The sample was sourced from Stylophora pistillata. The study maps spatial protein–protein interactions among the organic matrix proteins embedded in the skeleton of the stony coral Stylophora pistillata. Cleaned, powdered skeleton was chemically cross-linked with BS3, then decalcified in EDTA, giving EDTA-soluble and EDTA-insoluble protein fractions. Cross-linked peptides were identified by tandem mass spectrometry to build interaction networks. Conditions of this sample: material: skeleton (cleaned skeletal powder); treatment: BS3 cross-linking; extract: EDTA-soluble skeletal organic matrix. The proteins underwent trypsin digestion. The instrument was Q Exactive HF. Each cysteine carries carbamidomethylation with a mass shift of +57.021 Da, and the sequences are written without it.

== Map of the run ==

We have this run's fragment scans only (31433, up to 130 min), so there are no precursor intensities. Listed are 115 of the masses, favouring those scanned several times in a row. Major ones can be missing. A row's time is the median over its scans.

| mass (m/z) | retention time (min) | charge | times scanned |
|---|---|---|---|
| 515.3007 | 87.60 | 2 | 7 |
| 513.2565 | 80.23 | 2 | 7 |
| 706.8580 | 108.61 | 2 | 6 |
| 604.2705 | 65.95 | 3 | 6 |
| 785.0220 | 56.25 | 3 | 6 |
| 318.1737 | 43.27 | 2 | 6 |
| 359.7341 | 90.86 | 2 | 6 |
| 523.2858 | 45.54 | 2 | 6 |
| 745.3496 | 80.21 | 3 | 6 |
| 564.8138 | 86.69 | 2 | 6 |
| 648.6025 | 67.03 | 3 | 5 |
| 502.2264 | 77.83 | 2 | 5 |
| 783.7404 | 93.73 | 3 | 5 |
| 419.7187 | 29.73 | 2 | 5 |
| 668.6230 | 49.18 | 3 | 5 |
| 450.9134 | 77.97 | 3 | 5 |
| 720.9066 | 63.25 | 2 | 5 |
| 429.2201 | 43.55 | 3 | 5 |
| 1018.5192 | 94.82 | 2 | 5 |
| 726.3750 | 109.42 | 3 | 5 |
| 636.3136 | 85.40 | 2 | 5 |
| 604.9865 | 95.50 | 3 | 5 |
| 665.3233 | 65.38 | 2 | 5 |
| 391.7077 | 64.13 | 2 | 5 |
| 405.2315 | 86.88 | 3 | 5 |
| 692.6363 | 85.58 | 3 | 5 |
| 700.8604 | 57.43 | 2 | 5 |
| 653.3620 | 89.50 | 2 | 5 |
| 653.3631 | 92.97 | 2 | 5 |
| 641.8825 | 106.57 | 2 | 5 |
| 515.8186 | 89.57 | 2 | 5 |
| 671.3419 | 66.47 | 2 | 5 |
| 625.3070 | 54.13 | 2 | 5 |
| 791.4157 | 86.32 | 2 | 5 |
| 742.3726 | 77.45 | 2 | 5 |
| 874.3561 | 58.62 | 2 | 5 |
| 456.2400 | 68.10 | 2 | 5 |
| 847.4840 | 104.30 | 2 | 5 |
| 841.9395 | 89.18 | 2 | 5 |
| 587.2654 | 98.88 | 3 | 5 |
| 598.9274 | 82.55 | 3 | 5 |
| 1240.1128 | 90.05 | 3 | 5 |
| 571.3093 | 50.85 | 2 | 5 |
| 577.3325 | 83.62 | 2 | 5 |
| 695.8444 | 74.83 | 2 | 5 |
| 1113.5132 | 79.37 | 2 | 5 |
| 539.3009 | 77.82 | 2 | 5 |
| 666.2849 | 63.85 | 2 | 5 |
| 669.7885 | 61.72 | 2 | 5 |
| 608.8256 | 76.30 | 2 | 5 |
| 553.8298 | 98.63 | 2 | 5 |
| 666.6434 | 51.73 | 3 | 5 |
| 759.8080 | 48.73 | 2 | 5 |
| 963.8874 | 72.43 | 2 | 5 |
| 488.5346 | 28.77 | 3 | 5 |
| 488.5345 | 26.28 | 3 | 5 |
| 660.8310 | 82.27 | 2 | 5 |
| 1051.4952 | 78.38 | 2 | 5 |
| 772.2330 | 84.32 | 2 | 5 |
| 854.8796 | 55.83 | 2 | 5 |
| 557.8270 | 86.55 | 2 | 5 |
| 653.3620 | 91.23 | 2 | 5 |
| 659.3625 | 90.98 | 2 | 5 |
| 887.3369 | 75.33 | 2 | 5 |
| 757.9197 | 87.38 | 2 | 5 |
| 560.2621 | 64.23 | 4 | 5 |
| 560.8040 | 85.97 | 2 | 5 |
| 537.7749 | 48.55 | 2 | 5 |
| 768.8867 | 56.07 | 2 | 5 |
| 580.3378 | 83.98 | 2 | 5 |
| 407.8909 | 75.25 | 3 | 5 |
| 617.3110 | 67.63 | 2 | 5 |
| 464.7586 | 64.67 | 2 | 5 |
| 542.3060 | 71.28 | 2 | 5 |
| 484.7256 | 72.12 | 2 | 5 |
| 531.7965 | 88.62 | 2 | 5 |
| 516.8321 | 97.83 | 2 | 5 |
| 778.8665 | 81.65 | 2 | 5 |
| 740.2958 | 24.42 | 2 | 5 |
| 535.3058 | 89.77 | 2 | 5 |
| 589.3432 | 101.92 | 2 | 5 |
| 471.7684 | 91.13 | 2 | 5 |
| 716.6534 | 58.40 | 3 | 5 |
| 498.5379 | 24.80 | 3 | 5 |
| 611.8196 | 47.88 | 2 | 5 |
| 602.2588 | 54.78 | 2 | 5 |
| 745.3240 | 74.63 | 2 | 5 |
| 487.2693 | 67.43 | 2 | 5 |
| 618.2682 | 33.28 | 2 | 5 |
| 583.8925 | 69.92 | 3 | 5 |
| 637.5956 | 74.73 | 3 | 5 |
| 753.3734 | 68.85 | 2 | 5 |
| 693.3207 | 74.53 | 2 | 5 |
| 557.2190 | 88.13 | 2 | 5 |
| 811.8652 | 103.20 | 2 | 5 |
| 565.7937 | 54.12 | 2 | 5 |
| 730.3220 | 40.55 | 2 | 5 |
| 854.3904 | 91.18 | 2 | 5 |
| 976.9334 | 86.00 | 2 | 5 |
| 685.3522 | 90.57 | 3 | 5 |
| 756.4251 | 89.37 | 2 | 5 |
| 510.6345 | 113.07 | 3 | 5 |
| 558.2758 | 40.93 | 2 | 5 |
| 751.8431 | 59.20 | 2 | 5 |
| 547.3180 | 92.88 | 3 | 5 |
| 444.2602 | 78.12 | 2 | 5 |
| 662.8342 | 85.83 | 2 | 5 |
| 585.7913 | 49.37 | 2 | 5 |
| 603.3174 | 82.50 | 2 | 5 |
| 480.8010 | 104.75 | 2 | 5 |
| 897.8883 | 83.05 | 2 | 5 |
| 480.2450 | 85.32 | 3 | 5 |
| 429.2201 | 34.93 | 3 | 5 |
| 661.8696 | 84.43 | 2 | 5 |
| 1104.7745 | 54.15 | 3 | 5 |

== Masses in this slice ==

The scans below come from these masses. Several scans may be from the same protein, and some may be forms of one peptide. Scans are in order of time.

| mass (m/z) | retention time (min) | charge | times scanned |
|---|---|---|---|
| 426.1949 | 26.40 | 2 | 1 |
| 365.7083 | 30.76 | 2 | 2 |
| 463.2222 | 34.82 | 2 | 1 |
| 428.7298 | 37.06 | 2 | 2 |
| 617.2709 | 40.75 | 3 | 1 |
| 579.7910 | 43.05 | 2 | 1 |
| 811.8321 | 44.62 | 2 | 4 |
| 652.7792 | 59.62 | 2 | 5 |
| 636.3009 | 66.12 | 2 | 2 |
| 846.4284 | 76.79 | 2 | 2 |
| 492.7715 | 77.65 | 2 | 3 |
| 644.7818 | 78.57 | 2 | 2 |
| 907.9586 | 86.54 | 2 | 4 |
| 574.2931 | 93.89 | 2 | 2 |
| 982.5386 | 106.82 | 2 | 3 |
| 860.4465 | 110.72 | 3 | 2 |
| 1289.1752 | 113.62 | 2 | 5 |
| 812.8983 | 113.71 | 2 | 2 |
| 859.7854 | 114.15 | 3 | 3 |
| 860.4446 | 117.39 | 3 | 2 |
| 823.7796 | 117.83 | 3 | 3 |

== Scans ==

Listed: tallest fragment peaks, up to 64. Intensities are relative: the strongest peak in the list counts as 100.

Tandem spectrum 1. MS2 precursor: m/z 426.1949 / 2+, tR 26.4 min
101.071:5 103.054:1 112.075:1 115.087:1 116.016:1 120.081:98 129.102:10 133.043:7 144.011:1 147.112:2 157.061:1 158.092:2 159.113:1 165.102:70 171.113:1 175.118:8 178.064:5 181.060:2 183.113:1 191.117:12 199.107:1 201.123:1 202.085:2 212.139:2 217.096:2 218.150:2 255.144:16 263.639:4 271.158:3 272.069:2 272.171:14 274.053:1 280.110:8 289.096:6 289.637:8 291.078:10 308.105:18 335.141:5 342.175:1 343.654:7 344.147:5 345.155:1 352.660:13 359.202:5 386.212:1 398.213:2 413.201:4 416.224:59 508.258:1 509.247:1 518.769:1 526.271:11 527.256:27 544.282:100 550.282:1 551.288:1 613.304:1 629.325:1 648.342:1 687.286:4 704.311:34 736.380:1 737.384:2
Possible identities:
* FCQGSPR | 0.99
Matched peaks: 101.071 [Q immonium]; 120.081 [F immonium]; 133.043 [C(cam) immonium]; 158.092 [y1-NH3]; 175.118 [y1]; 255.144 [y2-NH3]; 263.639 [y5-H2O++]; 272.171 [y2]; 280.110 [a2]; 289.096 [int. CQ]; 308.105 [b2]; 342.175 [y3-NH3]; 343.654 [y6-H2O++]; 344.147 [y6-NH3++]; 352.660 [y6++]; 359.202 [y3]; 398.213 [y4-H2O]; 416.224 [y4]; 526.271 [y5-H2O]; 527.256 [y5-NH3]; 544.282 [y5]; 687.286 [y6-NH3]; 704.311 [y6]

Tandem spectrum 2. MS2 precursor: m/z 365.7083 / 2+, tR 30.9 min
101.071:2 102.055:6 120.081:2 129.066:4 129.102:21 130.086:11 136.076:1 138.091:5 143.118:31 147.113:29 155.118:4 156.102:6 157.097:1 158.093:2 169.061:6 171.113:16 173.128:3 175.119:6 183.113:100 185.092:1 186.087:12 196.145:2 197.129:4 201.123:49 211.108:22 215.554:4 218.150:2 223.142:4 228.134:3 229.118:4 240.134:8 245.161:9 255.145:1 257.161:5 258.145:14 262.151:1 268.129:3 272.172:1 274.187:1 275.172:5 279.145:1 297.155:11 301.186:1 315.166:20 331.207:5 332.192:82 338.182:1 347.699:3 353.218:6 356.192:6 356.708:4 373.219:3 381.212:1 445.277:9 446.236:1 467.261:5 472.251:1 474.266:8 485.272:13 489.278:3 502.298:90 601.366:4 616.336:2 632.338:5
Possible identities:
* EVGLGQK | 0.95
Matched peaks: 101.071 [Q immonium]; 102.055 [a1]; 129.102 [y1-H2O]; 130.086 [y1-NH3]; 143.118 [int. GL-CO]; 147.113 [y1]; 157.097 [int. VG]; 158.093 [int. GQ-CO]; 171.113 [int. GL]; 186.087 [int. GQ]; 201.123 [a2]; 211.108 [b2-H2O]; 223.142 [y4++]; 228.134 [int. GLG]; 229.118 [b2]; 257.161 [y2-H2O]; 258.145 [a3]; 268.129 [b3-H2O]; 275.172 [y2]; 301.186 [y6++]; 315.166 [y3-NH3]; 332.192 [y3]; 356.192 [int. GLGQ]; 381.212 [b4-H2O]; 445.277 [y4]; 485.272 [y5-NH3]; 502.298 [y5]; 601.366 [y6]

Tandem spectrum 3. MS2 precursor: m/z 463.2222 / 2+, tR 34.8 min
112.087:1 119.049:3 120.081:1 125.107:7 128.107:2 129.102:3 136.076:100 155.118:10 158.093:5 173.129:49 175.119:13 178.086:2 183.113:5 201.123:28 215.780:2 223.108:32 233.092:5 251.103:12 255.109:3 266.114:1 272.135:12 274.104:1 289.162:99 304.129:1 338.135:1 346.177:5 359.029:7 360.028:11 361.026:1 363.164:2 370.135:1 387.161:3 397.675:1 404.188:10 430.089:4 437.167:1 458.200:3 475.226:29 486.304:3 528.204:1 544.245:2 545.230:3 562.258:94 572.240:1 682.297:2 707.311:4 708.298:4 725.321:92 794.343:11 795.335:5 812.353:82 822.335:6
Possible identities:
* LSYSADNR | 0.99
Matched peaks: 112.087 [R-NH3 immonium]; 136.076 [Y immonium]; 158.093 [y1-NH3]; 173.129 [a2]; 175.119 [y1]; 183.113 [b2-H2O]; 201.123 [b2]; 223.108 [int. SY-CO]; 233.092 [int. SY-H2O]; 251.103 [int. SY]; 272.135 [y2-NH3]; 274.104 [int. SAD]; 289.162 [y2]; 338.135 [int. SYS]; 346.177 [b3-H2O]; 363.164 [y6++]; 387.161 [y3-NH3]; 397.675 [y7-H2O++]; 404.188 [y3]; 437.167 [int. YSAD]; 458.200 [y4-NH3]; 475.226 [y4]; 544.245 [y5-H2O]; 545.230 [y5-NH3]; 562.258 [y5]; 707.311 [y6-H2O]; 708.298 [y6-NH3]; 725.321 [y6]; 794.343 [y7-H2O]; 812.353 [y7]

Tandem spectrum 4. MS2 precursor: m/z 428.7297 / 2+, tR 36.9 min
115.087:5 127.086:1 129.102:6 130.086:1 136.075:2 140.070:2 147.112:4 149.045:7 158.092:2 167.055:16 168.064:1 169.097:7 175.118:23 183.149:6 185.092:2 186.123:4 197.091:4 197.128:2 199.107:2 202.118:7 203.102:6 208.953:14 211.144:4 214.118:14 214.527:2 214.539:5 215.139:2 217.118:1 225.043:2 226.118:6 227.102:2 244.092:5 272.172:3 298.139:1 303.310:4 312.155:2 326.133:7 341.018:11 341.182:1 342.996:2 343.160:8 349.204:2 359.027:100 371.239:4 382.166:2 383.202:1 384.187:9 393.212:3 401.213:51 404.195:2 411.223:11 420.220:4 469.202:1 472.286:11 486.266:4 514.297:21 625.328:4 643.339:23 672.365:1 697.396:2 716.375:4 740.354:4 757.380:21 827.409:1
Possible identities:
* VNEIPER | 0.99
Matched peaks: 158.092 [y1-NH3]; 175.118 [y1]; 183.149 [int. IP-CO]; 186.123 [a2]; 197.091 [b2-NH3]; 199.107 [int. PE-CO]; 211.144 [int. IP]; 214.118 [b2]; 227.102 [int. PE]; 244.092 [int. NE]; 326.133 [b3-NH3]; 343.160 [b3]; 383.202 [y3-H2O]; 384.187 [y3-NH3]; 401.213 [y3]; 514.297 [y4]; 625.328 [y5-H2O]; 643.339 [y5]; 740.354 [y6-NH3]; 757.380 [y6]

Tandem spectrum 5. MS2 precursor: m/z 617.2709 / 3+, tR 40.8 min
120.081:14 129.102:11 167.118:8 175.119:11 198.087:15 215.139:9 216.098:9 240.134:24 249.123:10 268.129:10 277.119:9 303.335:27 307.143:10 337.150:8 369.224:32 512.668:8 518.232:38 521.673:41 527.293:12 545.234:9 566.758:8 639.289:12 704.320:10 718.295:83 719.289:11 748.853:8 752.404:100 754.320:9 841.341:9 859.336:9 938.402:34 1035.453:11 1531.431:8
Possible identities:
* ARDCTNPPPSN(deam)GGAFCK | 0.90
Matched peaks: 120.081 [F immonium]; 129.102 [y1-H2O]; 307.143 [y2]; 518.232 [y10++]; 566.758 [y11++]; 639.289 [y6]; 718.295 [b6]; 754.320 [y7]; 841.341 [y8]; 938.402 [y9]; 1035.453 [y10]

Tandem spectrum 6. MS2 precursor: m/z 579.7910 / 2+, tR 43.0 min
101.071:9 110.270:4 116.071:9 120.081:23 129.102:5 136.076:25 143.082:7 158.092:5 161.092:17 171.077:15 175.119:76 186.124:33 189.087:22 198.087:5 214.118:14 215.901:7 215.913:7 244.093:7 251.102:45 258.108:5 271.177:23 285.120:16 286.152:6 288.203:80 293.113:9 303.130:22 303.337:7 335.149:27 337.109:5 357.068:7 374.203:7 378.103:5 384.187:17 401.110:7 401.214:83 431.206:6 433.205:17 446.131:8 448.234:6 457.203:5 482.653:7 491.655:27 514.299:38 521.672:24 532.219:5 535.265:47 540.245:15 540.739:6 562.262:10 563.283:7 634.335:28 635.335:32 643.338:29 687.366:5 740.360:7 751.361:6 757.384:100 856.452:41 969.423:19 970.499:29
Against scan 4, the neutral mass is about 302.12 Da heavier. The peaks in common include that scan's y1, y3, y4, y5 and y6.
Possible identities:
* STNVNEIPER | 0.99
Matched peaks: 158.092 [y1-NH3]; 161.092 [a2]; 171.077 [b2-H2O]; 175.119 [y1]; 186.124 [int. NV-CO]; 189.087 [b2]; 214.118 [int. NV]; 244.093 [int. NE]; 285.120 [b3-H2O]; 286.152 [y2-H2O]; 303.130 [b3]; 384.187 [b4-H2O]; 401.214 [y3]; 457.203 [int. NVNE]; 514.299 [y4]; 643.338 [y5]; 740.360 [b7-H2O]; 757.384 [y6]; 856.452 [y7]; 970.499 [y8]

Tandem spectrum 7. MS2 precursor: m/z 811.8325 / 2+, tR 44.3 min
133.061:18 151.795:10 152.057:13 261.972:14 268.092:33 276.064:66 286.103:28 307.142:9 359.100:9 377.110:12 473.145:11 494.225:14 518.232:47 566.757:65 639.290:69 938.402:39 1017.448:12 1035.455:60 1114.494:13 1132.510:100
Relative to scan 5, this peptide measures about 227.14 Da lighter. Recurring here: that scan's y2, y6, y9, y10, y10++ and y11++.
Possible identities:
* DCTNPPPSN(deam)GGAFCK | 0.95
Matched peaks: 276.064 [b2]; 307.142 [y2]; 359.100 [b3-H2O]; 377.110 [b3]; 473.145 [b4-H2O]; 494.225 [int. PPPSN(deam)]; 518.232 [y10++]; 566.757 [y11++]; 639.290 [y6]; 938.402 [y9]; 1017.448 [y10-H2O]; 1035.455 [y10]; 1114.494 [y11-H2O]; 1132.510 [y11]

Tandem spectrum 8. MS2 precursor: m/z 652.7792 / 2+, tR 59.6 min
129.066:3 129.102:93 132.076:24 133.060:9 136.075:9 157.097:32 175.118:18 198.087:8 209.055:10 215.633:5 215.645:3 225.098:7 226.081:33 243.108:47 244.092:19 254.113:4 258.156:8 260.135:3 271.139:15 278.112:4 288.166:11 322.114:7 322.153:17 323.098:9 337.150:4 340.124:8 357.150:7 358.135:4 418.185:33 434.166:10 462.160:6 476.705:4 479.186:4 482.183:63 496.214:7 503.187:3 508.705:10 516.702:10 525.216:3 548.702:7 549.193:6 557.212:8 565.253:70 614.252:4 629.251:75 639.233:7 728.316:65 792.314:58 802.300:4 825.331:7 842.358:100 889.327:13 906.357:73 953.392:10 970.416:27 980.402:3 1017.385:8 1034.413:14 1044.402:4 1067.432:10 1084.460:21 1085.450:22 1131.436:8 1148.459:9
Possible identities:
* GVNQNYFCM(ox)R | 0.99
Matched peaks: 129.102 [a2]; 136.075 [Y immonium]; 157.097 [b2]; 175.118 [y1]; 243.108 [int. NQ]; 254.113 [b3-NH3]; 258.156 [y2-CH4SO]; 271.139 [b3]; 278.112 [int. NY]; 322.153 [y2]; 357.150 [int. NQN]; 418.185 [y3-CH4SO]; 482.183 [y3]; 496.214 [b5-NH3]; 565.253 [y4-CH4SO]; 629.251 [y4]; 728.316 [y5-CH4SO]; 792.314 [y5]; 842.358 [y6-CH4SO]; 889.327 [y6-NH3]; 906.357 [y6]; 970.416 [y7-CH4SO]; 1017.385 [y7-NH3]; 1034.413 [y7]; 1084.460 [y8-CH4SO]; 1131.436 [y8-NH3]; 1148.459 [y8]

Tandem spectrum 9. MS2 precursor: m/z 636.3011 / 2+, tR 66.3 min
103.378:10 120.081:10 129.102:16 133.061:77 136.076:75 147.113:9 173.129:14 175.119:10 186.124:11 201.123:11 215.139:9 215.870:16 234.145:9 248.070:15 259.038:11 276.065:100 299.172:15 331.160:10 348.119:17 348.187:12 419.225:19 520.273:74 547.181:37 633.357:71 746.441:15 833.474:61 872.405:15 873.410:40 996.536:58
Possible identities:
* DCYSLITANSK | 0.99
Matched peaks: 129.102 [y1-H2O]; 136.076 [Y immonium]; 147.113 [y1]; 173.129 [int. SL-CO]; 201.123 [int. SL]; 215.139 [int. IT]; 234.145 [y2]; 248.070 [a2]; 276.065 [b2]; 331.160 [y3-NH3]; 348.187 [y3]; 419.225 [y4]; 520.273 [y5]; 633.357 [y6]; 746.441 [y7]; 833.474 [y8]; 996.536 [y9]

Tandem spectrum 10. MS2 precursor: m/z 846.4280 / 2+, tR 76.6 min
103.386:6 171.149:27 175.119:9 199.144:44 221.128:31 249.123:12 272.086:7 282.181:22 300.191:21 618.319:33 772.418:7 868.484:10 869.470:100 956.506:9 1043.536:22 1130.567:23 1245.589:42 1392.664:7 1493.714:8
Possible identities:
* VVTFN(deam)SSSPPTAN(deam)QLK | 0.80
* VVTFN(deam)SSSPPTANQ(deam)LK | 0.20
Matched peaks (best match): 171.149 [a2]; 199.144 [b2]; 221.128 [int. TF-CO]; 249.123 [int. TF]; 282.181 [b3-H2O]; 300.191 [b3]; 772.418 [y7]; 869.470 [y8]; 956.506 [y9]; 1043.536 [y10]; 1130.567 [y11]; 1245.589 [y12]; 1392.664 [y13]; 1493.714 [y14]

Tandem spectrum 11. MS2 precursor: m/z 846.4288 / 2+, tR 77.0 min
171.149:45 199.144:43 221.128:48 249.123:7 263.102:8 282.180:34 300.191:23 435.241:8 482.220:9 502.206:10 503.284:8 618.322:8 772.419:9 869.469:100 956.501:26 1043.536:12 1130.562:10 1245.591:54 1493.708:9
Possible identities:
* VVTFN(deam)SSSPPTAN(deam)QLK | 0.80
* VVTFN(deam)SSSPPTANQ(deam)LK | 0.20
Matched peaks (best match): 171.149 [a2]; 199.144 [b2]; 221.128 [int. TF-CO]; 249.123 [int. TF]; 263.102 [int. FN(deam)]; 282.180 [b3-H2O]; 300.191 [b3]; 435.241 [y8++]; 482.220 [int. PPTAN(deam)]; 503.284 [y4]; 772.419 [y7]; 869.469 [y8]; 956.501 [y9]; 1043.536 [y10]; 1130.562 [y11]; 1245.591 [y12]; 1493.708 [y14]

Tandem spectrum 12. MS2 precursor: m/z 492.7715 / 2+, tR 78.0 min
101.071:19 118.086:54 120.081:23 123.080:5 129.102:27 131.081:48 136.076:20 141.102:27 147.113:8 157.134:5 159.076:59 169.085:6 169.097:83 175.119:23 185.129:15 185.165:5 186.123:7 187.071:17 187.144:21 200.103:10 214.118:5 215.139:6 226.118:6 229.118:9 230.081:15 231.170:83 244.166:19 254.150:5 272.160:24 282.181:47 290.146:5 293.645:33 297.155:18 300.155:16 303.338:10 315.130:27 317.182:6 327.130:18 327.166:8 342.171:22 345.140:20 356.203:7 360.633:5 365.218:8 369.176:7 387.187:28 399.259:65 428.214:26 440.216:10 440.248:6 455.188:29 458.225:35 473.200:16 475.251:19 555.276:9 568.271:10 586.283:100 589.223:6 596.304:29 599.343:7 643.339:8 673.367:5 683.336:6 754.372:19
Possible identities:
* SAIDAQPALV | 0.99
Matched peaks: 101.071 [Q immonium]; 118.086 [y1]; 131.081 [a2]; 141.102 [int. PA-CO]; 157.134 [int. AI-CO]; 159.076 [b2]; 169.097 [int. PA]; 185.129 [int. AI]; 187.071 [int. DA]; 200.103 [int. AQ]; 226.118 [int. QP]; 229.118 [int. ID]; 231.170 [y2]; 244.166 [a3]; 254.150 [b3-H2O]; 272.160 [b3]; 282.181 [int. PAL]; 297.155 [int. AQP]; 300.155 [int. AID]; 315.130 [int. DAQ]; 369.176 [b4-H2O]; 387.187 [b4]; 399.259 [y4]; 428.214 [int. IDAQ]; 440.216 [b5-H2O]; 458.225 [b5]; 568.271 [b6-H2O]; 586.283 [b6]; 683.336 [b7]; 754.372 [b8]

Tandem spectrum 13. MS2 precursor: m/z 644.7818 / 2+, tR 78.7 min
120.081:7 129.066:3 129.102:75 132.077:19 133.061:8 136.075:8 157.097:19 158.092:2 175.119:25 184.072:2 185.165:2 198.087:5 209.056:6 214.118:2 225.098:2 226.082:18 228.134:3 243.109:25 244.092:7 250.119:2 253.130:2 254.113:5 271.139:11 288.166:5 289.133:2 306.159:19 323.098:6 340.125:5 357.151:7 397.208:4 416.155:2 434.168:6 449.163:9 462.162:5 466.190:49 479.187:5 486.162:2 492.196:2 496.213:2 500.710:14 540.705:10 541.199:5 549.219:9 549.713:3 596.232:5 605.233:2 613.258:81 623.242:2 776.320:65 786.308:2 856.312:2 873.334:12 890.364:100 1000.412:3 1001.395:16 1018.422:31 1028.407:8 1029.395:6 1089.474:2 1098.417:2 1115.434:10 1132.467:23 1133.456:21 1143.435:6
Relative to scan 8, this peptide measures about 15.99 Da lighter. Shared peaks include scan 8's b2, b3 and y1. Shifted by that mass: that scan's y2 to 306.159, y3 to 466.190, y4 to 613.258, y5 to 776.320, y6 to 890.364.
Possible identities:
* GVNQNYFCMR | 0.99
Matched peaks: 120.081 [F immonium]; 129.102 [a2]; 136.075 [Y immonium]; 157.097 [b2]; 158.092 [y1-NH3]; 175.119 [y1]; 214.118 [int. VN]; 243.109 [int. NQ]; 253.130 [b3-H2O]; 254.113 [b3-NH3]; 271.139 [b3]; 289.133 [y2-NH3]; 306.159 [y2]; 357.151 [int. NQN]; 449.163 [y3-NH3]; 466.190 [y3]; 496.213 [b5-NH3]; 596.232 [y4-NH3]; 613.258 [y4]; 776.320 [y5]; 873.334 [y6-NH3]; 890.364 [y6]; 1001.395 [y7-NH3]; 1018.422 [y7]; 1115.434 [y8-NH3]; 1132.467 [y8]

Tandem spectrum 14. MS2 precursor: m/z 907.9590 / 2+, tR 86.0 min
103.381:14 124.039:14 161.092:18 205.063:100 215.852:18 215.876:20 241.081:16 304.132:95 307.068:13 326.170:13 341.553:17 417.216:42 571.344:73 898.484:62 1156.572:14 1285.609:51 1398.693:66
Possible identities:
* GM(ox)VILEEEPTQ(deam)PVEVK | 0.85
Matched peaks: 205.063 [b2]; 304.132 [b3]; 326.170 [int. Q(deam)PV]; 417.216 [b4]; 571.344 [y5]; 898.484 [y8]; 1156.572 [y10]; 1285.609 [y11]; 1398.693 [y12]

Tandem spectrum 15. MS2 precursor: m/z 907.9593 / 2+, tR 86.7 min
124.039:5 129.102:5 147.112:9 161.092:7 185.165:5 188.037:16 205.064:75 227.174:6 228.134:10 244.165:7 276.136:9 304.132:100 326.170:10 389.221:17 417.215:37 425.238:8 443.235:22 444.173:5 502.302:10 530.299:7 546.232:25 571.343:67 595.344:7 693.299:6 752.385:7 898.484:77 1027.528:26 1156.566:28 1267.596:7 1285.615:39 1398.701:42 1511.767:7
The same precursor as scan 14. The peaks in common include scan 14's b2, b3, b4, y5, y8, y10, y11 and y12.
Possible identities:
* GM(ox)VILEEEPTQ(deam)PVEVK | 0.95
Matched peaks: 129.102 [y1-H2O]; 147.112 [y1]; 205.064 [b2]; 227.174 [int. IL]; 276.136 [a3]; 304.132 [b3]; 326.170 [int. Q(deam)PV]; 389.221 [a4]; 417.215 [b4]; 425.238 [int. PVEV]; 502.302 [a5]; 530.299 [b5]; 571.343 [y5]; 595.344 [b6-CH4SO]; 898.484 [y8]; 1027.528 [y9]; 1156.566 [y10]; 1267.596 [y11-H2O]; 1285.615 [y11]; 1398.701 [y12]; 1511.767 [y13]

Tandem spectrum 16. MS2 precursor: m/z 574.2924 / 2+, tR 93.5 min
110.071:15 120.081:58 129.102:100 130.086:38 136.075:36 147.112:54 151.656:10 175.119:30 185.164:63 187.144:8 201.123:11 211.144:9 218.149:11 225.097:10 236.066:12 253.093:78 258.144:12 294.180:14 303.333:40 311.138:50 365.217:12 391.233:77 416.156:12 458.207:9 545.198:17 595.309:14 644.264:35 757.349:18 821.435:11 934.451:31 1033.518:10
Possible identities:
* DHYEVIPFK | 0.99
Matched peaks: 110.071 [H immonium]; 120.081 [F immonium]; 129.102 [y1-H2O]; 130.086 [y1-NH3]; 136.075 [Y immonium]; 147.112 [y1]; 211.144 [int. IP]; 225.097 [a2]; 253.093 [b2]; 294.180 [y2]; 391.233 [y3]; 416.156 [b3]; 545.198 [b4]; 644.264 [b5]; 757.349 [b6]

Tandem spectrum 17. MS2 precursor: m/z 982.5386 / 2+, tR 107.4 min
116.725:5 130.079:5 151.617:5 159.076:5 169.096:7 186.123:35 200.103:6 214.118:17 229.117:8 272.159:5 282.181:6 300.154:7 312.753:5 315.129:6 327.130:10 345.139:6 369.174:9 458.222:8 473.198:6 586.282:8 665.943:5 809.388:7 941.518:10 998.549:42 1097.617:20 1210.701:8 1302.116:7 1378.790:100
Relative to scan 12, the neutral mass is about 979.53 Da heavier. Shared peaks include that scan's b2, b3, b5 and b6. Moved by the same mass: that scan's y1 to 1097.617 (y11 here), y2 to 1210.701 (y12 here), y4 to 1378.790 (y14 here).
Possible identities:
* SAIDAQPALVGGPVLEDALK | 0.90
Matched peaks: 159.076 [b2]; 169.096 [int. PA]; 200.103 [int. AQ]; 214.118 [int. VGG]; 229.117 [int. ID]; 272.159 [b3]; 282.181 [int. PAL]; 300.154 [int. AID]; 315.129 [int. DAQ]; 369.174 [b4-H2O]; 458.222 [b5]; 586.282 [b6]; 998.549 [y10]; 1097.617 [y11]; 1210.701 [y12]; 1378.790 [y14]

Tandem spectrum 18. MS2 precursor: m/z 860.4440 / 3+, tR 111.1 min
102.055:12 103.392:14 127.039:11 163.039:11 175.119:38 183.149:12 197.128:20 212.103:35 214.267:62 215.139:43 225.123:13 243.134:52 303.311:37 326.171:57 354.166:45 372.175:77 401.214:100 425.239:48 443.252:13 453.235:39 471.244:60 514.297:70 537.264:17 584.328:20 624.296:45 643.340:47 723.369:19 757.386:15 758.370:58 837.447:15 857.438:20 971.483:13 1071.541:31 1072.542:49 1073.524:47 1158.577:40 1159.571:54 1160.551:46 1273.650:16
Possible identities:
* ELEVISPNPLDVISTNVN(deam)EIPER as its M+1 isotope | 0.45
* ELEVISPN(deam)PLDVISTNVN(deam)EIPER | 0.35
Matched peaks (best match): 102.055 [a1]; 175.119 [y1]; 212.103 [int. PN]; 215.139 [a2]; 225.123 [b2-H2O]; 243.134 [b2]; 326.171 [int. PLD]; 354.166 [b3-H2O]; 372.175 [b3]; 401.214 [y3]; 425.239 [int. PLDV]; 443.252 [a4]; 453.235 [b4-H2O]; 471.244 [b4]; 514.297 [y4]; 537.264 [int. PNPLD]; 584.328 [b5]; 643.340 [y5]; 758.370 [y6]; 857.438 [y7]; 971.483 [y8]; 1072.542 [y9]; 1159.571 [y10]

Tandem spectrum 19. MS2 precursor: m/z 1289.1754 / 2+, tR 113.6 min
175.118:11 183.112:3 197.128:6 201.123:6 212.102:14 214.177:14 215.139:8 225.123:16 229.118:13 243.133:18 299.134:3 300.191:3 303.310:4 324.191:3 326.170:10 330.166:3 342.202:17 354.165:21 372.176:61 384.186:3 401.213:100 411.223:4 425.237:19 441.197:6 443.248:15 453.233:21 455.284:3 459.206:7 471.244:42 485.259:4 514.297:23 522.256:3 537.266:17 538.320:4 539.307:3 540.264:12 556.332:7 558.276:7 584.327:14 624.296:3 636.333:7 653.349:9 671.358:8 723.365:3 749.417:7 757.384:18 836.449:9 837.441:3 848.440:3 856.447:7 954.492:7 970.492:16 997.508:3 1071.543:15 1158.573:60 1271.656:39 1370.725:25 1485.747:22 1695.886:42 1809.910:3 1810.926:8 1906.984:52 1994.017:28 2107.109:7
Relative to scan 6, the neutral mass is about 1418.77 Da heavier. The peaks in common include that scan's y1, y3, y4, y6, y7 and y8.
Possible identities:
* ELEVISPNPLDVISTNVNEIPER | 0.99
Matched peaks: 175.118 [y1]; 183.112 [int. IS-H2O]; 201.123 [int. IS]; 212.102 [int. PN]; 215.139 [a2]; 225.123 [b2-H2O]; 229.118 [int. EV]; 243.133 [b2]; 299.134 [int. SPN]; 300.191 [int. VIS]; 324.191 [int. LEV-H2O]; 326.170 [int. PLD]; 342.202 [int. LEV]; 354.165 [b3-H2O]; 372.176 [b3]; 384.186 [y3-NH3]; 401.213 [y3]; 425.237 [int. PLDV]; 443.248 [a4]; 453.233 [b4-H2O]; 455.284 [int. LEVI]; 471.244 [b4]; 514.297 [y4]; 537.266 [int. PNPLD]; 538.320 [int. PLDVI]; 556.332 [a5]; 584.327 [b5]; 636.333 [y11++]; 653.349 [b6-H2O]; 671.358 [b6]; 757.384 [y6]; 848.440 [y15++]; 856.447 [y7]; 970.492 [y8]; 997.508 [y18++]; 1071.543 [y9]; 1158.573 [y10]; 1271.656 [y11]; 1370.725 [y12]; 1485.747 [y13]; 1695.886 [y15]; 1906.984 [y17]; 1994.017 [y18]; 2107.109 [y19]

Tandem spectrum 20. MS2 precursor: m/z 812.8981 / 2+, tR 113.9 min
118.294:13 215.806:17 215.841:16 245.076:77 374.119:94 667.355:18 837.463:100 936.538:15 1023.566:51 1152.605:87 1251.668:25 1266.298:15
Possible identities:
* DEEVESVGLFTLMR | 0.99
Matched peaks: 245.076 [b2]; 374.119 [b3]; 667.355 [y5]; 837.463 [y7]; 936.538 [y8]; 1023.566 [y9]; 1152.605 [y10]; 1251.668 [y11]

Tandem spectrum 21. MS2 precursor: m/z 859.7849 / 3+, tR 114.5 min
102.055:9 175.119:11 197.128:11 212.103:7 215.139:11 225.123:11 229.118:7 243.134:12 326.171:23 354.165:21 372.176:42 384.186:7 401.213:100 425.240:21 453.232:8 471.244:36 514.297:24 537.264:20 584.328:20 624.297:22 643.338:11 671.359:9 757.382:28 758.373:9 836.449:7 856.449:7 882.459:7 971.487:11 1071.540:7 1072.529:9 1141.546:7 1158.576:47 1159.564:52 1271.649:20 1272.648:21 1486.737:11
The same neutral mass as scan 19, in a different charge state. Shared peaks include scan 19's y1, y3, y4, y6, y7, y9, y10 and y11.
Possible identities:
* ELEVISPNPLDVISTNVNEIPER | 0.99
Matched peaks: 102.055 [a1]; 175.119 [y1]; 212.103 [int. PN]; 215.139 [a2]; 225.123 [b2-H2O]; 229.118 [int. EV]; 243.134 [b2]; 326.171 [int. PLD]; 354.165 [b3-H2O]; 372.176 [b3]; 384.186 [y3-NH3]; 401.213 [y3]; 425.240 [int. PLDV]; 453.232 [b4-H2O]; 471.244 [b4]; 514.297 [y4]; 537.264 [int. PNPLD]; 584.328 [b5]; 643.338 [y5]; 671.359 [b6]; 757.382 [y6]; 856.449 [y7]; 882.459 [b8]; 1071.540 [y9]; 1141.546 [y10-NH3]; 1158.576 [y10]; 1271.649 [y11]; 1272.648 [y11 isotope]

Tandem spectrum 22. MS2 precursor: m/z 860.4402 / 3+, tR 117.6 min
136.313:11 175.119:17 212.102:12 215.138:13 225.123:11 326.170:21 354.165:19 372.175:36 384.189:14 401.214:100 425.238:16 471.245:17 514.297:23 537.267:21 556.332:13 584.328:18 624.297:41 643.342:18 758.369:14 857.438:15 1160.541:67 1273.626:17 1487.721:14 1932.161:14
Against scan 19, this peptide measures about 1.96 Da heavier. Recurring here: scan 19's b3, b4, b5, y1, y3 and y4. Shifted by that mass: scan 19's y10 to 1160.541, y11 to 1273.626, y13 to 1487.721.
Possible identities:
* ELEVISPNPLDVISTN(deam)VN(deam)EIPER | 0.95
Matched peaks: 175.119 [y1]; 212.102 [int. PN]; 215.138 [a2]; 225.123 [b2-H2O]; 326.170 [int. PLD]; 354.165 [b3-H2O]; 372.175 [b3]; 384.189 [y3-NH3]; 401.214 [y3]; 425.238 [int. PLDV]; 471.245 [b4]; 514.297 [y4]; 537.267 [int. PNPLD]; 556.332 [a5]; 584.328 [b5]; 643.342 [y5]; 758.369 [y6]; 857.438 [y7]; 1160.541 [y10]; 1273.626 [y11]; 1487.721 [y13]

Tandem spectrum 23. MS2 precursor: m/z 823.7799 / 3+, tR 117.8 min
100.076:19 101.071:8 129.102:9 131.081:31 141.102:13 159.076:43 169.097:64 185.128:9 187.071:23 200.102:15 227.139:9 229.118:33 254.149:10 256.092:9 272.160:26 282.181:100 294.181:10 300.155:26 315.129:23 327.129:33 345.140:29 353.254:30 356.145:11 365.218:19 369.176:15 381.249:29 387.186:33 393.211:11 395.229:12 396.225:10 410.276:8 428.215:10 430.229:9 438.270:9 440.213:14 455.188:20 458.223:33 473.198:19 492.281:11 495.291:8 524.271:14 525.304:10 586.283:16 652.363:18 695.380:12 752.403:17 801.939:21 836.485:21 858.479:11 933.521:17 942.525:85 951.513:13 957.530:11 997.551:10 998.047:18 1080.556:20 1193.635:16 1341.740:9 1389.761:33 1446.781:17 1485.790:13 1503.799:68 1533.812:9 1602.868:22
Relative to scan 17, this peptide measures about 505.26 Da heavier. Recurring here: scan 17's b2, b3, b5 and b6. Shifted by that mass: scan 17's y10 to 1503.799 (y14 here), y11 to 1602.868 (y15 here).
Possible identities:
* SAIDAQPALVGGPVLEDALKETFK | 0.99
Matched peaks: 101.071 [Q immonium]; 129.102 [y1-H2O]; 131.081 [a2]; 141.102 [int. PA-CO]; 159.076 [b2]; 169.097 [int. PA]; 185.128 [int. AI]; 187.071 [int. DA]; 200.102 [int. AQ]; 229.118 [int. ID]; 254.149 [b3-H2O]; 272.160 [b3]; 282.181 [int. PAL]; 294.181 [y2]; 300.155 [int. AID]; 315.129 [int. DAQ]; 369.176 [b4-H2O]; 381.249 [int. PALV]; 387.186 [b4]; 395.229 [y3]; 428.215 [int. IDAQ]; 430.229 [a5]; 438.270 [int. PALVG]; 440.213 [b5-H2O]; 458.223 [b5]; 495.291 [int. PALVGG]; 524.271 [y4]; 586.283 [b6]; 652.363 [y5]; 695.380 [y12++]; 752.403 [y14++]; 801.939 [y15++]; 836.485 [y7]; 858.479 [y16++]; 942.525 [y18++]; 951.513 [y8]; 997.551 [y19-H2O++]; 998.047 [y19-NH3++]; 1080.556 [b12]; 1193.635 [y10]; 1389.761 [b15]; 1446.781 [y13]; 1485.790 [y14-H2O]; 1503.799 [y14]; 1602.868 [y15]

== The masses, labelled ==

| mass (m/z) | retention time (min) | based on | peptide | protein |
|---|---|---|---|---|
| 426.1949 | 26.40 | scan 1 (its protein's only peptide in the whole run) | FCQGSPR | Bmp1 (rests on one peptide) |
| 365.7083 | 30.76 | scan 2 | EVGLGQK | Cuzd1 |
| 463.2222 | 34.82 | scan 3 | LSYSADNR | HMCN1 |
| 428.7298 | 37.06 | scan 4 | VNEIPER | HMCN1 |
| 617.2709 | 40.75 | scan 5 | ARDCTNPPPSN(deam)GGAFCK | HMCN1 |
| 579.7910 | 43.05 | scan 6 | STNVNEIPER | HMCN1 |
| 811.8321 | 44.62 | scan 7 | DCTNPPPSN(deam)GGAFCK | HMCN1 |
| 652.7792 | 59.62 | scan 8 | GVNQNYFCM(ox)R | HMCN1 |
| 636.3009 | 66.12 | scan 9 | DCYSLITANSK | HMCN1 |
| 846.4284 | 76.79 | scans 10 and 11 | VVTFN(deam)SSSPPTAN(deam)QLK (site uncertain) | HMCN1 |
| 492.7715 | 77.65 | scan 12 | SAIDAQPALV | HMCN1 |
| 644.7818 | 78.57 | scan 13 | GVNQNYFCMR | HMCN1 |
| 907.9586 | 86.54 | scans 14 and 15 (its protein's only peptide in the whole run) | GM(ox)VILEEEPTQ(deam)PVEVK | Uncharacterized protein (A0A2B4R8Q5) (rests on one peptide) |
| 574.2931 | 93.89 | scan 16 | DHYEVIPFK | Cuzd1 |
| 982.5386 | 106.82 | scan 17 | SAIDAQPALVGGPVLEDALK | HMCN1 |
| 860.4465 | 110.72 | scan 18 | ELEVISPNPLDVISTNVN(deam)EIPER as its M+1 isotope (only a guess) | HMCN1, if the peptide is right |
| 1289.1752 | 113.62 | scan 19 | ELEVISPNPLDVISTNVNEIPER | HMCN1 |
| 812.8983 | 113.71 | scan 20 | DEEVESVGLFTLMR | a variant or close relative of HMCN1 |
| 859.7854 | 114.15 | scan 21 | ELEVISPNPLDVISTNVNEIPER | HMCN1 |
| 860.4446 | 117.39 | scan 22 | ELEVISPNPLDVISTN(deam)VN(deam)EIPER | HMCN1 |
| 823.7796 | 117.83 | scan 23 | SAIDAQPALVGGPVLEDALKETFK | HMCN1 |

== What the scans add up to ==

- Scans 2 and 16: 2 peptides of CUB and zona pellucida-like domain-containing protein 1 (Cuzd1, A0A2B4SE83). These scans cover residues 241-249 and 302-308 of its 497 residues.
- Scans 3, 4, 5, 6, 7, 8, 9, 10, 11, 12, 13, 17, 19, 20, 21, 22 and 23: 13 peptides of Hemicentin-1 (HMCN1, A0A2B4SKM3) or of its close relatives. Scan 18 may belong here too.